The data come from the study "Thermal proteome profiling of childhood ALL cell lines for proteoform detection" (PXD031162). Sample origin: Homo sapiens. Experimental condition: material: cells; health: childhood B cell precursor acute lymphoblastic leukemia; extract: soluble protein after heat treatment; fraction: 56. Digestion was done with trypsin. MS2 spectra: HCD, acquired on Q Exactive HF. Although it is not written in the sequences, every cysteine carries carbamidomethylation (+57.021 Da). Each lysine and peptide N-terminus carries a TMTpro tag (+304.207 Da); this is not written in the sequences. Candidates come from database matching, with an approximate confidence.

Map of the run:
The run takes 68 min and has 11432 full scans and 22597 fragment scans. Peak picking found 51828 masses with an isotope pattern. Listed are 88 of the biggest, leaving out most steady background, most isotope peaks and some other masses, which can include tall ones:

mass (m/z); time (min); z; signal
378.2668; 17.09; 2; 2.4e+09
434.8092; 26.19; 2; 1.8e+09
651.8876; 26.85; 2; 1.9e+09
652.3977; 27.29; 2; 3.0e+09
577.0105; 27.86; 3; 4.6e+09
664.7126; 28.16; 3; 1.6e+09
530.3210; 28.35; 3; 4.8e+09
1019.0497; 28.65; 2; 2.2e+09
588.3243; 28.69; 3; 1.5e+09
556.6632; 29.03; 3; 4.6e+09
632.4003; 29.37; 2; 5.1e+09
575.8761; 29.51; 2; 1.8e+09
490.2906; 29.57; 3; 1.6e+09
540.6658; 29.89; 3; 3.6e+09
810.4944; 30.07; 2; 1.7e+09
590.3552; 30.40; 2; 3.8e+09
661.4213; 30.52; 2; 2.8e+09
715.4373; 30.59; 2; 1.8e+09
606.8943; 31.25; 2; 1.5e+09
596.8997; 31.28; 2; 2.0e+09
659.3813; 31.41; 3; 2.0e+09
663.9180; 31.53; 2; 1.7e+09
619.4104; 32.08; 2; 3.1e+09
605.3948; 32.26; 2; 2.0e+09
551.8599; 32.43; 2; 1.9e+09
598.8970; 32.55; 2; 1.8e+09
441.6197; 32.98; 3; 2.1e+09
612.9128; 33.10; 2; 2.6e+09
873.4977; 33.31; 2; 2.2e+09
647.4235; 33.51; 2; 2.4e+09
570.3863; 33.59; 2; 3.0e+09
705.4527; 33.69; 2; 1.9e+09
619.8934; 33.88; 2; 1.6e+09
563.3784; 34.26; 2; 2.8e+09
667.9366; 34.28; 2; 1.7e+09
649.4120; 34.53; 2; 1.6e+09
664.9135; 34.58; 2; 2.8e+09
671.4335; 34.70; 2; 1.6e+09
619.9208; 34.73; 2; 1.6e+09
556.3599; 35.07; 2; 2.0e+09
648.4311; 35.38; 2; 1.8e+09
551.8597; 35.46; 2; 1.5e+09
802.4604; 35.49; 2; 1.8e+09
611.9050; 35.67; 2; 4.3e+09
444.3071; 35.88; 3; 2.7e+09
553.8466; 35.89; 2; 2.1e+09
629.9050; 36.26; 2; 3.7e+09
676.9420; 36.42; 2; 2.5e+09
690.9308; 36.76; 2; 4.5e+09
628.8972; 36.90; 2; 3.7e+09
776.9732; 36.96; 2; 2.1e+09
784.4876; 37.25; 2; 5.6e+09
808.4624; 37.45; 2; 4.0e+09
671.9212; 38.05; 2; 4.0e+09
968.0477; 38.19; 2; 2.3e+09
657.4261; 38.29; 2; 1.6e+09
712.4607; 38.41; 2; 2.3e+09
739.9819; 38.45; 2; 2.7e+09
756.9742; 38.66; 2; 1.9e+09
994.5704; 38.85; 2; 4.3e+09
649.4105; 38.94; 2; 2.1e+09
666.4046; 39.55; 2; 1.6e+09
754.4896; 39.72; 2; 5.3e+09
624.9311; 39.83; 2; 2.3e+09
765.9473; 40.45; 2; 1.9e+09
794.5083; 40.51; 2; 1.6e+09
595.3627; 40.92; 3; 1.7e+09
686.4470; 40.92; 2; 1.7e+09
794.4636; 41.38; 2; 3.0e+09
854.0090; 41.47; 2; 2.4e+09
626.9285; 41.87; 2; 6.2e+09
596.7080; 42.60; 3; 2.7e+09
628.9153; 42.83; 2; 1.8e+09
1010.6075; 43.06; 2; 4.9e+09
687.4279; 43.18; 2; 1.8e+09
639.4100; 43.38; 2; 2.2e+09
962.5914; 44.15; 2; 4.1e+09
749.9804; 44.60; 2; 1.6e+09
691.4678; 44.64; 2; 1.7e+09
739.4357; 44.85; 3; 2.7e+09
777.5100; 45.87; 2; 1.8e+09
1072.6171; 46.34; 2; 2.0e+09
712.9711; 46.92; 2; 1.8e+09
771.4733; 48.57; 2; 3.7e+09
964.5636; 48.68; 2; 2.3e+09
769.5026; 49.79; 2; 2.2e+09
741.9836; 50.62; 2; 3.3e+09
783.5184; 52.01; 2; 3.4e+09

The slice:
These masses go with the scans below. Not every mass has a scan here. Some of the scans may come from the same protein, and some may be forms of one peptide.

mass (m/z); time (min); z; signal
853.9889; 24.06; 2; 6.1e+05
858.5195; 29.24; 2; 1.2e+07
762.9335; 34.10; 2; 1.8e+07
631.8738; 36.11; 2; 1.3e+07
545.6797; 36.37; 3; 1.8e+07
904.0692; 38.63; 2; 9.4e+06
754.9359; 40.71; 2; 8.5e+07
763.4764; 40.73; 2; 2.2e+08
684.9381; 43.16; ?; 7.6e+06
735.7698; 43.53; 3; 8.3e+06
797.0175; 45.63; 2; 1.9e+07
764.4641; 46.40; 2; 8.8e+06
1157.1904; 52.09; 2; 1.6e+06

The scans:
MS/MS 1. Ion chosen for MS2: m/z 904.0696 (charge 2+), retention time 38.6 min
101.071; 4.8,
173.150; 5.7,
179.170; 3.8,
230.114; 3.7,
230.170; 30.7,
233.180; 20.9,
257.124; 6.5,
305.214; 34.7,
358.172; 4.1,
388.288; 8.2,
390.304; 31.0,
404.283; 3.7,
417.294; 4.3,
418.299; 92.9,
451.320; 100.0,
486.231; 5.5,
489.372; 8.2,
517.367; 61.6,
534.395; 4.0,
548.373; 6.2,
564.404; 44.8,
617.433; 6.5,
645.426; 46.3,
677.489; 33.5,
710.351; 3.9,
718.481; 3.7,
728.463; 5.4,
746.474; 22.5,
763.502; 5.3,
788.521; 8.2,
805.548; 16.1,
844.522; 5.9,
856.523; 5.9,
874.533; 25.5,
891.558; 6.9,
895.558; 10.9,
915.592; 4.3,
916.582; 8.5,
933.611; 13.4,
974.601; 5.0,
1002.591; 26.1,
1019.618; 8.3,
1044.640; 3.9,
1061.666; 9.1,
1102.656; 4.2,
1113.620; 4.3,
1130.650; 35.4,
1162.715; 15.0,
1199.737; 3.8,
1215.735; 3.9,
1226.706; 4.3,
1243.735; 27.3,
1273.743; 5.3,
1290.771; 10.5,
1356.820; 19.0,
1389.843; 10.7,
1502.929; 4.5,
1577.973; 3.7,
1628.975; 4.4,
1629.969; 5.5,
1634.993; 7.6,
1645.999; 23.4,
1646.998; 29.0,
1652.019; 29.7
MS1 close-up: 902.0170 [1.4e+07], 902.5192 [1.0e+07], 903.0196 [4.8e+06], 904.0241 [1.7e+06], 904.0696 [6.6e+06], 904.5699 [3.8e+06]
Matches:
- LVQTQQQLIK, 99%
Protein: Sorting nexin-2 (SNX2, O60749)
Marked peaks:
| m/z | ion |
|---|---|
| 451.320 | y1 |
| 418.299 | b1 |
| 517.367 | b2 |
| 645.426 | b3 |
| 564.404 | y2 |
| 1130.650 | b7 |
| 305.214 | whole tag |
| 677.489 | y3 |
| 390.304 | a1 |
| 1243.735 | b8 |
| 1002.591 | b6 |
| 874.533 | b5 |
| 746.474 | b4 |
| 1356.820 | b9 |
| 805.548 | y4 |
| 1162.715 | y7 |
| 933.611 | y5 |
| 895.558 | precursor-NH3²⁺ |
| 1389.843 | y9 |
| 1290.771 | y8 |
| 1061.666 | y6 |
| 916.582 | y5-NH3 |
| 489.372 | a2 |
| 788.521 | y4-NH3 |
| 257.124 | internal QQ |
| 617.433 | a3 |
| 856.523 | b5-H2O |
| 486.231 | internal QTQQ |
| 728.463 | b4-H2O |
| 1273.743 | y8-NH3 |
| 974.601 | a6 |
| 101.071 | immonium Q |
| 1226.706 | b8-NH3 |
| 1113.620 | b7-NH3 |
| 1102.656 | a7 |
| 358.172 | internal QTQ |
| 1044.640 | y6-NH3 |
| 1215.735 | a8 |
| 230.114 | internal QT |
| 718.481 | a4 |

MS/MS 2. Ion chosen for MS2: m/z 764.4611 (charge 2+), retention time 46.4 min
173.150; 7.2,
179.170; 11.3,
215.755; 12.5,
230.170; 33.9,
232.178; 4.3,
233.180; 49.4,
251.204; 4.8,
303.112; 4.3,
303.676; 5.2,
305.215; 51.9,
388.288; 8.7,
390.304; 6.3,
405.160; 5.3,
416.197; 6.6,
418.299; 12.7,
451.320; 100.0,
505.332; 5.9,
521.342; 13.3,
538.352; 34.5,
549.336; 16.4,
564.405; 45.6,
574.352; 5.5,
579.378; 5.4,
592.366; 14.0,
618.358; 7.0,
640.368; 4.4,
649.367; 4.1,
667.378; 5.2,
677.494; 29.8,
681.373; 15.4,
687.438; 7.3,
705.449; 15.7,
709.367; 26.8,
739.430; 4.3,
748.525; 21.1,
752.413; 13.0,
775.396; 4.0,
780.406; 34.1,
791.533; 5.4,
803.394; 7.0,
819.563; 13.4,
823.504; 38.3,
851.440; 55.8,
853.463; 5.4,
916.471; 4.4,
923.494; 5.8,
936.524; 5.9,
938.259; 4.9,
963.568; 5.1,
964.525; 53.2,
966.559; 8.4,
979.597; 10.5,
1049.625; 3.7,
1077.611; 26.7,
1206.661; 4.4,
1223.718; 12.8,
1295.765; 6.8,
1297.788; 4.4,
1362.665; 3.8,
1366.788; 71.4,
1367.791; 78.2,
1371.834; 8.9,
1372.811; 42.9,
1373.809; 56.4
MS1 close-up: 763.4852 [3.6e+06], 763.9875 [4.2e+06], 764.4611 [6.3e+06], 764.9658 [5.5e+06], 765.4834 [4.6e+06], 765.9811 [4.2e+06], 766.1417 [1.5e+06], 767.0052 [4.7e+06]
Matches:
- PFCAALLK, 99%
Protein: Cytoskeleton-associated protein 5 (CKAP5, Q14008)
Marked peaks:
| m/z | ion |
|---|---|
| 451.320 | y1 |
| 851.440 | b5 |
| 964.525 | b6 |
| 305.215 | whole tag |
| 564.405 | y2 |
| 780.406 | b4 |
| 677.494 | y3 |
| 709.367 | b3 |
| 1077.611 | b7 |
| 748.525 | y4 |
| 549.336 | b2 |
| 681.373 | a3 |
| 819.563 | y5 |
| 521.342 | a2 |
| 752.413 | a4 |
| 979.597 | y6 |
| 416.197 | internal CAAL |
| 303.112 | internal CAA |

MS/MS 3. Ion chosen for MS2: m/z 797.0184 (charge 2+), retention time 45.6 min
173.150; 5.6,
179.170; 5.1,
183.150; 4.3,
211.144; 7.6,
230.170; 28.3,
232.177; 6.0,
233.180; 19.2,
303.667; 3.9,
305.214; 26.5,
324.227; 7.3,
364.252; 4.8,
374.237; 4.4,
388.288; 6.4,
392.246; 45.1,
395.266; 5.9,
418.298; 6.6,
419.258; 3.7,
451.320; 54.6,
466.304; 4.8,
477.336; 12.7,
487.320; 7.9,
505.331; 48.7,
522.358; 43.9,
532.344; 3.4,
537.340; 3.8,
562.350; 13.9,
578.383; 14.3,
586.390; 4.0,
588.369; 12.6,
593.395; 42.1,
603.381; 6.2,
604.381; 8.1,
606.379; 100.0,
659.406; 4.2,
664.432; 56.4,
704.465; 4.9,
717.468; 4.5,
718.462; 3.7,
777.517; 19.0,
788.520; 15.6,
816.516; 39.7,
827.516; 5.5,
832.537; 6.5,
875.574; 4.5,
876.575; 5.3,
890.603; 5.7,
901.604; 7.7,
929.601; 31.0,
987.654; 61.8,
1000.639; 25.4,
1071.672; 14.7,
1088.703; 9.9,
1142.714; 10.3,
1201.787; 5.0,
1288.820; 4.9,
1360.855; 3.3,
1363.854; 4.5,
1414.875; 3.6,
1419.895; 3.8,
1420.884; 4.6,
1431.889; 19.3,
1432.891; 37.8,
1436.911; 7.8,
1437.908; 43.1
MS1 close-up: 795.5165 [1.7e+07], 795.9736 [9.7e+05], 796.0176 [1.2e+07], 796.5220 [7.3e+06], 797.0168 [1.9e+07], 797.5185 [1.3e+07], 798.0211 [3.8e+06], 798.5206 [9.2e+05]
Matches:
- SLTPLIAAAK, 99%
Protein: Serine/threonine-protein kinase PAK 1 (PAK1, Q13153)
Marked peaks:
| m/z | ion |
|---|---|
| 606.379 | b3 |
| 987.654 | y7 |
| 664.432 | y4 |
| 451.320 | y1 |
| 505.331 | b2 |
| 392.246 | b1 |
| 522.358 | y2 |
| 593.395 | y3 |
| 816.516 | b5 |
| 929.601 | b6 |
| 305.214 | whole tag |
| 1000.639 | b7 |
| 777.517 | y5 |
| 788.520 | a5 |
| 1071.672 | b8 |
| 578.383 | a3 |
| 477.336 | a2 |
| 588.369 | b3-H2O |
| 1142.714 | b9 |
| 1088.703 | y8 |
| 487.320 | b2-H2O |
| 901.604 | a6 |
| 211.144 | internal PL |
| 324.227 | internal PLI |
| 395.266 | internal PLIA |
| 890.603 | y6 |
| 1201.787 | y9 |
| 364.252 | a1 |
| 466.304 | internal PLIAA |
| 183.150 | internal PL-CO |
| 537.340 | internal PLIAAA |

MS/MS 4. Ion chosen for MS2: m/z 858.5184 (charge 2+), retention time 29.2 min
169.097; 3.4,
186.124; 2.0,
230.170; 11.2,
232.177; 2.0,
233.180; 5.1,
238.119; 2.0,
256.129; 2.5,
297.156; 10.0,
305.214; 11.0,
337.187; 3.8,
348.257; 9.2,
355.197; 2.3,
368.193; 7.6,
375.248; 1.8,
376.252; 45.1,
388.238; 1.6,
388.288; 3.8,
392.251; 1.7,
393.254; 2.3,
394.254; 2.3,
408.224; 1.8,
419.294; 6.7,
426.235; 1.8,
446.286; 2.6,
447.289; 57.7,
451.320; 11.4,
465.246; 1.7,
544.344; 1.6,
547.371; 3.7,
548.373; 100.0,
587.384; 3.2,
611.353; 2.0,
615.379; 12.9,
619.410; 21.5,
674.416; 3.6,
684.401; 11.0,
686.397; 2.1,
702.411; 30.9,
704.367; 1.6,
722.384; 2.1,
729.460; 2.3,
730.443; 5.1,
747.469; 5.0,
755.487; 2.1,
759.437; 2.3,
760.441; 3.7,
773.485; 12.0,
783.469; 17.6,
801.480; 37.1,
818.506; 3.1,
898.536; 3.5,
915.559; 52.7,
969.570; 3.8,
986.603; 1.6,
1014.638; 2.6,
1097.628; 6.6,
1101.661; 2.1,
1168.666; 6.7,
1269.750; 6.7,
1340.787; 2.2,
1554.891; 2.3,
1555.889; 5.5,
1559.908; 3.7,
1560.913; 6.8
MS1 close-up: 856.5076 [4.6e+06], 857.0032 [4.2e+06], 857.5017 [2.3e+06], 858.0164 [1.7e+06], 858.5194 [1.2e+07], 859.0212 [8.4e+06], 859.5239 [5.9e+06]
Matches:
- AAPASVPAQAPK, 99%
Protein: Large ribosomal subunit protein eL29 (RPL29, P47914)
Marked peaks:
| m/z | ion |
|---|---|
| 548.373 | y2 |
| 447.289 | b2 |
| 915.559 | y6 |
| 376.252 | b1 |
| 801.480 | b6 |
| 702.411 | b5 |
| 619.410 | y3 |
| 783.469 | b6-H2O |
| 615.379 | b4 |
| 773.485 | a6 |
| 451.320 | y1 |
| 305.214 | whole tag |
| 684.401 | b5-H2O |
| 297.156 | internal PAQ |
| 348.257 | a1 |
| 368.193 | internal PAQA |
| 419.294 | a2 |
| 1168.666 | b10 |
| 1269.750 | y10 |
| 1097.628 | b9 |
| 730.443 | y4-NH3 |
| 747.469 | y4 |
| 969.570 | b8 |
| 674.416 | a5 |
| 898.536 | b7 |
| 169.097 | internal AP |
| 587.384 | a4 |
| 818.506 | y5 |
| 256.129 | internal PAS |
| 729.460 | y4-H2O |
| 355.197 | internal PASV |
| 1340.787 | y11 |
| 1101.661 | y8 |
| 238.119 | internal PAS-H2O |
| 465.246 | internal PAQAP |
| 544.344 | b3 |

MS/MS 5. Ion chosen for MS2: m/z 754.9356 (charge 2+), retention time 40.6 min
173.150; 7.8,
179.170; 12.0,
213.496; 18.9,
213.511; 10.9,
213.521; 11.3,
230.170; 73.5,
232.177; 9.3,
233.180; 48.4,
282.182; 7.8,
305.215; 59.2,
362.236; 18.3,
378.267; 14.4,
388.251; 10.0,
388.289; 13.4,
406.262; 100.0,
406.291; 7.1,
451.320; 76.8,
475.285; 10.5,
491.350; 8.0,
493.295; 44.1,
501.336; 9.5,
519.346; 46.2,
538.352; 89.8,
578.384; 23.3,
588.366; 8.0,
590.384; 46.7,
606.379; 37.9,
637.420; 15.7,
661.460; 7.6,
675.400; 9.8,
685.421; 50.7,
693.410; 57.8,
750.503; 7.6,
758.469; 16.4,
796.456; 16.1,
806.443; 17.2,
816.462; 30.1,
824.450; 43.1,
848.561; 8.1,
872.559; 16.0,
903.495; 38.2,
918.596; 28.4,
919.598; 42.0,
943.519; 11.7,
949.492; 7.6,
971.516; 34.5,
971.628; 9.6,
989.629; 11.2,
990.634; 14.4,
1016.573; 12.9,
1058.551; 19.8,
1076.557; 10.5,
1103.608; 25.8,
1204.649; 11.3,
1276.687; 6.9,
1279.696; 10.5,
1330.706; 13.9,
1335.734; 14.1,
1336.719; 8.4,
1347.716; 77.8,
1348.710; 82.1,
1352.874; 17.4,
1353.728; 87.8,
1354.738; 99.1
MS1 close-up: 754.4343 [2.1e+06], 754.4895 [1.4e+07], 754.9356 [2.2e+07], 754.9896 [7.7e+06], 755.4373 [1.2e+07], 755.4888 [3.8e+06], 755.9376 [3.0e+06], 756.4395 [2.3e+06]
Matches:
- TSLSMFSK, 99%
Protein: Sorting nexin-2 (SNX2, O60749)
Marked peaks:
| m/z | ion |
|---|---|
| 406.262 | b1 |
| 538.352 | y2 |
| 451.320 | y1 |
| 305.215 | whole tag |
| 693.410 | b4 |
| 685.421 | y3 |
| 493.295 | b2 |
| 824.450 | b5 |
| 903.495 | y5 |
| 606.379 | b3 |
| 971.516 | b6 |
| 816.462 | y4 |
| 1103.608 | y7 |
| 578.384 | a3 |
| 1058.551 | b7 |
| 806.443 | b5-H2O |
| 796.456 | a5 |
| 378.267 | a1 |
| 1016.573 | y6 |
| 943.519 | a6 |
| 475.285 | b2-H2O |
| 675.400 | b4-H2O |
| 588.366 | b3-H2O |
Likely interfering peptide: TIAPALVSK [z=2] - b2 519.346, b3 590.384, y3 637.420, y4 750.503, b5 758.469, y6 918.596, y7 989.629

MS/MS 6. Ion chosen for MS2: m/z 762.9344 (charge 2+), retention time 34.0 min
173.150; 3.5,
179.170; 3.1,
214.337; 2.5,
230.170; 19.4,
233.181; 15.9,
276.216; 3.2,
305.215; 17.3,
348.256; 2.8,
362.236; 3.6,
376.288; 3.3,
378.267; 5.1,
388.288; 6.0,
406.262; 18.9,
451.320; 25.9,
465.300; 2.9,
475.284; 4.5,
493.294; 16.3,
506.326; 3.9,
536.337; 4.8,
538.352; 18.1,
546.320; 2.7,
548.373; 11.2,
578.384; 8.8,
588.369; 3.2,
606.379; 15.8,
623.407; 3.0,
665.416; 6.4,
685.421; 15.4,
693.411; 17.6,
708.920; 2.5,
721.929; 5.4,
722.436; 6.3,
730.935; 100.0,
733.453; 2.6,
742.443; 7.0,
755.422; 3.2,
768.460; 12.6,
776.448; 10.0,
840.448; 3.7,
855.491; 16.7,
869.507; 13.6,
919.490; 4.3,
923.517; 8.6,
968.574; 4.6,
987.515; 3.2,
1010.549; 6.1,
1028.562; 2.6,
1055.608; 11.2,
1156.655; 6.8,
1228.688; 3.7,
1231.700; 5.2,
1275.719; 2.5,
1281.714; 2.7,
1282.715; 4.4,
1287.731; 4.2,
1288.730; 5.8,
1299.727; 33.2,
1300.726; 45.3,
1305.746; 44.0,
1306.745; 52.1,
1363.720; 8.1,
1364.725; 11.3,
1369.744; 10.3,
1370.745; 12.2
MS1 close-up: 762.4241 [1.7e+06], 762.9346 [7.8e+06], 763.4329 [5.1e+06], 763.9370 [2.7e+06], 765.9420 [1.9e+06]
Against scan 5, this peptide measures about 16.00 Da heavier. Recurring here: that scan's b1, b2, b3, b4, y1, y2 and y3. Shifted by that mass: that scan's b5 to 840.448, b6 to 987.515, y5 to 919.490.
Matches:
- TSLSM[Oxidation]FSK, 99%
Protein: Sorting nexin-2 (SNX2, O60749)
Marked peaks:
| m/z | ion |
|---|---|
| 730.935 | precursor-CH4SO²⁺ |
| 451.320 | y1 |
| 406.262 | b1 |
| 538.352 | y2 |
| 693.411 | b4 |
| 305.215 | whole tag |
| 855.491 | y5-CH4SO |
| 493.294 | b2 |
| 606.379 | b3 |
| 685.421 | y3 |
| 768.460 | y4-CH4SO |
| 1055.608 | y7-CH4SO |
| 776.448 | b5-CH4SO |
| 578.384 | a3 |
| 923.517 | b6-CH4SO |
| 665.416 | a4 |
| 1010.549 | b7-CH4SO |
| 378.267 | a1 |
| 968.574 | y6-CH4SO |
| 475.284 | b2-H2O |
| 919.490 | y5 |
| 840.448 | b5 |
| 588.369 | b3-H2O |
| 987.515 | b6 |
| 465.300 | a2 |

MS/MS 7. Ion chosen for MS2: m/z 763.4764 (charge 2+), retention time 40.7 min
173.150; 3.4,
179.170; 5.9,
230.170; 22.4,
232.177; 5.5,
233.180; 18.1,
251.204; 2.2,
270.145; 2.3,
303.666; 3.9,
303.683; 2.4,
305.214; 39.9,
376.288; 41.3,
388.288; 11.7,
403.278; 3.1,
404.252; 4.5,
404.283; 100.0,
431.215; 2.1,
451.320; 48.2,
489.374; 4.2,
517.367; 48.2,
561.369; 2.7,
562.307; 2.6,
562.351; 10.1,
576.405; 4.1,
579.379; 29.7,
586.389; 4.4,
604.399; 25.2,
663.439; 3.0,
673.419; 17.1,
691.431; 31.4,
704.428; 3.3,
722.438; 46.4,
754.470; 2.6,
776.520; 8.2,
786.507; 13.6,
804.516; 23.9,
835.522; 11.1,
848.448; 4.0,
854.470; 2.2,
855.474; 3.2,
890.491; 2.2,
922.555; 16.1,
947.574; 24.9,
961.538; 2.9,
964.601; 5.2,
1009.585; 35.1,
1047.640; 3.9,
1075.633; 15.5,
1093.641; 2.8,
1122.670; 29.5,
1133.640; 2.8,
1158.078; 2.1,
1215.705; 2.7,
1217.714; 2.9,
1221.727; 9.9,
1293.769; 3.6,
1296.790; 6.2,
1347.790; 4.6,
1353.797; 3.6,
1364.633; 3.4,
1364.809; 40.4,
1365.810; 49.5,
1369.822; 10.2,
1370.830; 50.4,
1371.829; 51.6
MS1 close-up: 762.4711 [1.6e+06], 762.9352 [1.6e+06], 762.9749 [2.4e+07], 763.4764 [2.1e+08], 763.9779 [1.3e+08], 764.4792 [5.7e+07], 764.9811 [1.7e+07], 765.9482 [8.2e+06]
Matches:
- VISSIE[Methyl]QK, 85%
Protein: 14-3-3 protein beta/alpha (YWHAB, P31946) (or a close relative)
Marked peaks:
| m/z | ion |
|---|---|
| 404.283 | b1 |
| 451.320 | y1 |
| 517.367 | b2 |
| 722.438 | y3 |
| 376.288 | a1 |
| 305.214 | whole tag |
| 1009.585 | y6 |
| 691.431 | b4 |
| 579.379 | y2 |
| 1122.670 | y7 |
| 604.399 | b3 |
| 947.574 | b6 |
| 804.516 | b5 |
| 673.419 | b4-H2O |
| 922.555 | y5 |
| 1075.633 | b7 |
| 786.507 | b5-H2O |
| 835.522 | y4 |
| 562.351 | y2-NH3 |
| 776.520 | a5 |
| 586.389 | b3-H2O |
| 489.374 | a2 |
| 576.405 | a3 |
| 1047.640 | a7 |
| 704.428 | y3-H2O |
| 663.439 | a4 |
| 561.369 | y2-H2O |
| 754.470 | precursor-H2O²⁺ |
| 431.215 | internal SSIE[Methyl] |

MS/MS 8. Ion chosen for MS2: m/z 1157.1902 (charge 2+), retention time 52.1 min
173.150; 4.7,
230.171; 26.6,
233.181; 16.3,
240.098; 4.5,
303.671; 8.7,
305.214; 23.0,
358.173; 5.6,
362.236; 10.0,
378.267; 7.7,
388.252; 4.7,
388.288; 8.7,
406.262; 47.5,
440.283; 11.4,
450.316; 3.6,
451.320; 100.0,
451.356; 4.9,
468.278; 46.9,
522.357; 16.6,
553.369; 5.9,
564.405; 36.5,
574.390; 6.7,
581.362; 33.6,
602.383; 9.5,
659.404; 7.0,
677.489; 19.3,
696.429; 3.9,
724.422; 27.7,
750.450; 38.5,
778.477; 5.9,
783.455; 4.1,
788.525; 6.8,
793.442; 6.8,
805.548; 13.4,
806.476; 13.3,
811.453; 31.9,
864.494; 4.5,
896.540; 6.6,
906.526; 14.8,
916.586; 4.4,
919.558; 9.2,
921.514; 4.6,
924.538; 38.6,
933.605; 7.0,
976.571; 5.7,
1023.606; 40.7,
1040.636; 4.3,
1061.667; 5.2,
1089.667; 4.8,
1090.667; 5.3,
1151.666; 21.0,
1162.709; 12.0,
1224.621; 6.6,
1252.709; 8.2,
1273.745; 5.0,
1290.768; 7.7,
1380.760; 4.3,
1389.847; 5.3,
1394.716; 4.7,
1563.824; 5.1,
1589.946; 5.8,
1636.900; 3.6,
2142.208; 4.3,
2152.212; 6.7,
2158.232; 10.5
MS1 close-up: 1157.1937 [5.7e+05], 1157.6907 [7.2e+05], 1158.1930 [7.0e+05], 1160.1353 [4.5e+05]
Against scan 1, this peptide measures about 506.24 Da heavier. Shared peaks include scan 1's y2, y3, y4, y5, y6, y7, y8 and y9. Shifted by that mass: that scan's b1 to 924.538 (b5 here), b2 to 1023.606 (b6 here), b3 to 1151.666 (b7 here), b4 to 1252.709 (b8 here), b5 to 1380.760 (b9 here).
Matches:
- YLE[Methyl]SLVQTQQQLIK, 90%
Protein: Sorting nexin-2 (SNX2, O60749)
Marked peaks:
| m/z | ion |
|---|---|
| 451.320 | y1 |
| 468.278 | b1 |
| 1023.606 | b6 |
| 924.538 | b5 |
| 564.405 | y2 |
| 581.362 | b2 |
| 811.453 | b4 |
| 724.422 | b3 |
| 305.214 | whole tag |
| 1151.666 | b7 |
| 677.489 | y3 |
| 906.526 | b5-H2O |
| 805.548 | y4 |
| 1162.709 | y7 |
| 440.283 | a1 |
| 1252.709 | b8 |
| 1290.768 | y8 |
| 933.605 | y5 |
| 793.442 | b4-H2O |
| 788.525 | y4-NH3 |
| 896.540 | a5 |
| 553.369 | a2 |
| 1589.946 | y11 |
| 358.173 | internal QTQ |
| 1389.847 | y9 |
| 1061.667 | y6 |
| 1273.745 | y8-NH3 |
| 916.586 | y5-NH3 |
| 1380.760 | b9 |
| 783.455 | a4 |
| 696.429 | a3 |
| 1636.900 | b11 |

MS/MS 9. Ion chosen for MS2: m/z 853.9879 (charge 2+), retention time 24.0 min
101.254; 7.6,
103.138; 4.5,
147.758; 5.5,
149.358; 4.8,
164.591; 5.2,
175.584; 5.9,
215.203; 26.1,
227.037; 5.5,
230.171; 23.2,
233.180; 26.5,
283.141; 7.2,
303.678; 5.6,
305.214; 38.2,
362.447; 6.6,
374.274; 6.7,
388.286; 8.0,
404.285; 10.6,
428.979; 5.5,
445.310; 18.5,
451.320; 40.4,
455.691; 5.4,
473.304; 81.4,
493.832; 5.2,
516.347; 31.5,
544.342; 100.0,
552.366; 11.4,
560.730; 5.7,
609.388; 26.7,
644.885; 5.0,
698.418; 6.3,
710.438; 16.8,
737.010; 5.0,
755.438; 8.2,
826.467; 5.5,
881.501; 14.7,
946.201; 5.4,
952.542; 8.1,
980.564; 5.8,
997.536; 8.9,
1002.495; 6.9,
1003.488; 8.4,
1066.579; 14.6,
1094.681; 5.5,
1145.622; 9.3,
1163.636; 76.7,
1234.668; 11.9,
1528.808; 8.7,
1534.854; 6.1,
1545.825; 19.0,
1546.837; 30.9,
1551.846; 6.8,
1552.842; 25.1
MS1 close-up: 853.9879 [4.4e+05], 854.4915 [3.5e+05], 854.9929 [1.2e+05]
Matches:
- PAAPGGAGNTGTK, 99%
Protein: Cytoskeleton-associated protein 5 (CKAP5, Q14008)
Marked peaks:
| m/z | ion |
|---|---|
| 544.342 | b3 |
| 473.304 | b2 |
| 1163.636 | y10 |
| 451.320 | y1 |
| 305.214 | whole tag |
| 516.347 | a3 |
| 609.388 | y3 |
| 445.310 | a2 |
| 710.438 | y4 |
| 881.501 | y6 |
| 1066.579 | y9 |
| 1234.668 | y11 |
| 552.366 | y2 |
| 1145.622 | y10-H2O |
| 997.536 | b9 |
| 755.438 | b6 |
| 952.542 | y7 |
| 283.141 | internal APGG |
| 374.274 | a1 |
| 698.418 | b5 |
| 826.467 | b7 |

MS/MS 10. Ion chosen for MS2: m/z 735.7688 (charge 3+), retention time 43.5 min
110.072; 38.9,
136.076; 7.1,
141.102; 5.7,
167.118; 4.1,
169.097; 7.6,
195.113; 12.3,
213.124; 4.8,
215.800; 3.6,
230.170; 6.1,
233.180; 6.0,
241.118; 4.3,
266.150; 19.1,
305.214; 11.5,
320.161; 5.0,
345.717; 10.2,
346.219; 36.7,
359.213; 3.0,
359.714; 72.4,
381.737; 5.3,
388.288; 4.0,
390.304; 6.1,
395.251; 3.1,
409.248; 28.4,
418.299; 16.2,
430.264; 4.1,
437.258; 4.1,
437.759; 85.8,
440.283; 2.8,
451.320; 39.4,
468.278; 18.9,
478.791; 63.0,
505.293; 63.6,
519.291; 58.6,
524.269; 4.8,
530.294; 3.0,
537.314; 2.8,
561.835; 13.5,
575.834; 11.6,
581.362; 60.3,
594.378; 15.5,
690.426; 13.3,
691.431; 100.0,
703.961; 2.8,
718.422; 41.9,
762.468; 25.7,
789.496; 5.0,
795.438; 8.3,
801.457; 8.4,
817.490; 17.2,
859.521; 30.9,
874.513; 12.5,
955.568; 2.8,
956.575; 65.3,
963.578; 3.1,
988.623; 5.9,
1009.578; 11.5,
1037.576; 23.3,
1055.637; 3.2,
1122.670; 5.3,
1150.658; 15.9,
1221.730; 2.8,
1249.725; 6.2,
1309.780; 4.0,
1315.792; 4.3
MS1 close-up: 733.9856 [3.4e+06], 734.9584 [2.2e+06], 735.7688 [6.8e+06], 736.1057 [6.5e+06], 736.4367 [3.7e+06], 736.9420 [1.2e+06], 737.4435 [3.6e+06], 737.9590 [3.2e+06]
Matches:
- YLHVGYIVPPAPE[Methyl]K, 90%
Protein: Sorting nexin-2 (SNX2, O60749)
Marked peaks:
| m/z | ion |
|---|---|
| 691.431 | y3 |
| 437.759 | b5²⁺ |
| 359.714 | b3²⁺ |
| 956.575 | y6 |
| 478.791 | y6²⁺ |
| 581.362 | b2 |
| 519.291 | b6²⁺ |
| 718.422 | b3 |
| 451.320 | y1 |
| 110.072 | immonium H |
| 346.219 | y3²⁺ |
| 859.521 | y5 |
| 409.248 | b4²⁺ |
| 762.468 | y4 |
| 1037.576 | b6 |
| 266.150 | internal PPA |
| 468.278 | b1 |
| 817.490 | b4 |
| 1150.658 | b7 |
| 594.378 | y2 |
| 690.426 | a3 |
| 874.513 | b5 |
| 195.113 | internal PP |
| 575.834 | b7²⁺ |
| 1009.578 | a6 |
| 305.214 | whole tag |
| 169.097 | internal PA |
| 136.076 | immonium Y |
| 1249.725 | b8 |
| 141.102 | internal PA-CO |
| 1122.670 | a7 |
| 381.737 | y4²⁺ |
| 320.161 | internal VGY |
| 789.496 | a4 |
| 213.124 | internal PE[Methyl]-CO |
| 241.118 | internal PE[Methyl] |
| 430.264 | y5²⁺ |
| 167.118 | internal PP-CO |
| 1055.637 | y7 |
| 440.283 | a1 |
| 1221.730 | a8 |

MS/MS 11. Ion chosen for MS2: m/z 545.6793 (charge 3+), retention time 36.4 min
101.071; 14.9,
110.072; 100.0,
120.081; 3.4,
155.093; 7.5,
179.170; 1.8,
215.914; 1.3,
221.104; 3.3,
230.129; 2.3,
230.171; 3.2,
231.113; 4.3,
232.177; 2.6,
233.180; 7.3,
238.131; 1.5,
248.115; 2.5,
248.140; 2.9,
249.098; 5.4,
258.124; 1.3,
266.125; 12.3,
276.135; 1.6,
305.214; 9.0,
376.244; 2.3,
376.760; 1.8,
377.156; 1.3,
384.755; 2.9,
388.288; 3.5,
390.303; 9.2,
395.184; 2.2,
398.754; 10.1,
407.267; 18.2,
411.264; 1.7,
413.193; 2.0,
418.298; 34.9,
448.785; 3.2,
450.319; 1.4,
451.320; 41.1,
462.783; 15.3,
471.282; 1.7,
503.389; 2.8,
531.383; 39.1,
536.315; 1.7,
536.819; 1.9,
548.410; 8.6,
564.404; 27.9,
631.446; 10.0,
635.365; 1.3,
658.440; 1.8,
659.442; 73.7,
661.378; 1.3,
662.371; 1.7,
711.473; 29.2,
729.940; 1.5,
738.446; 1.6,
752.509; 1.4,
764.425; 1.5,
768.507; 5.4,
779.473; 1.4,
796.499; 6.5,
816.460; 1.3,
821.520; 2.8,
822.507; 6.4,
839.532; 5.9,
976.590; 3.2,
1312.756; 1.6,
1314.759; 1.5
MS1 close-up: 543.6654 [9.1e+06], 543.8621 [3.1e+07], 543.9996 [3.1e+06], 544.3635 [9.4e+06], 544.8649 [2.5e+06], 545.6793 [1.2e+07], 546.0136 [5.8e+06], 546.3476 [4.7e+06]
Matches:
- LLQHQFLK, 99%
Protein: Serine/threonine-protein kinase PAK 1 (PAK1, Q13153)
Marked peaks:
| m/z | ion |
|---|---|
| 110.072 | immonium H |
| 659.442 | b3 |
| 451.320 | y1 |
| 531.383 | b2 |
| 418.298 | b1 |
| 711.473 | y3 |
| 564.404 | y2 |
| 462.783 | b5²⁺ |
| 101.071 | immonium Q |
| 266.125 | internal QH |
| 398.754 | b4²⁺ |
| 631.446 | a3 |
| 390.303 | a1 |
| 305.214 | whole tag |
| 796.499 | b4 |
| 822.507 | y4-NH3 |
| 839.532 | y4 |
| 768.507 | a4 |
| 120.081 | immonium F |
| 976.590 | y5 |
| 248.140 | internal QF-CO |
| 821.520 | y4-H2O |
| 503.389 | a2 |
| 413.193 | internal HQF |
| 536.819 | b6²⁺ M+1 |
| 536.315 | b6²⁺ |
| 276.135 | internal QF |
| 238.131 | internal QH-CO |
| 779.473 | b4-NH3 |

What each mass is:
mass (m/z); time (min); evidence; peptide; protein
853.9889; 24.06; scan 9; PAAPGGAGNTGTK; CKAP5
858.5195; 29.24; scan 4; AAPASVPAQAPK; RPL29
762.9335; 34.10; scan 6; TSLSM[Oxidation]FSK; SNX2
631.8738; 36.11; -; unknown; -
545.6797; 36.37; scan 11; LLQHQFLK; PAK1
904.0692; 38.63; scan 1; LVQTQQQLIK; SNX2
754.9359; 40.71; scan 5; TSLSMFSK; SNX2
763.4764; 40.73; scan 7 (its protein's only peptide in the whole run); VISSIE[Methyl]QK; YWHAB (or a close relative) (rests on one peptide)
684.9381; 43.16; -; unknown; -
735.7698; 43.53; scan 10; YLHVGYIVPPAPE[Methyl]K; SNX2
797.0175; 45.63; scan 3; SLTPLIAAAK; PAK1
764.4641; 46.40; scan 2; PFCAALLK; CKAP5
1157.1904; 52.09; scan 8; YLE[Methyl]SLVQTQQQLIK; SNX2

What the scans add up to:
- Scans 1, 5, 6, 8 and 10: 4 peptides of Sorting nexin-2 (SNX2, O60749). These scans cover residues 168-175, 198-211 and 493-506 of its 519 residues.
- Scans 2 and 9: 2 peptides of Cytoskeleton-associated protein 5 (CKAP5, Q14008). These scans cover residues 439-446 and 560-572 of its 2032 residues.
- Scans 3 and 11: 2 peptides of Serine/threonine-protein kinase PAK 1 (PAK1, Q13153). These scans cover residues 515-522 and 529-538 of its 545 residues.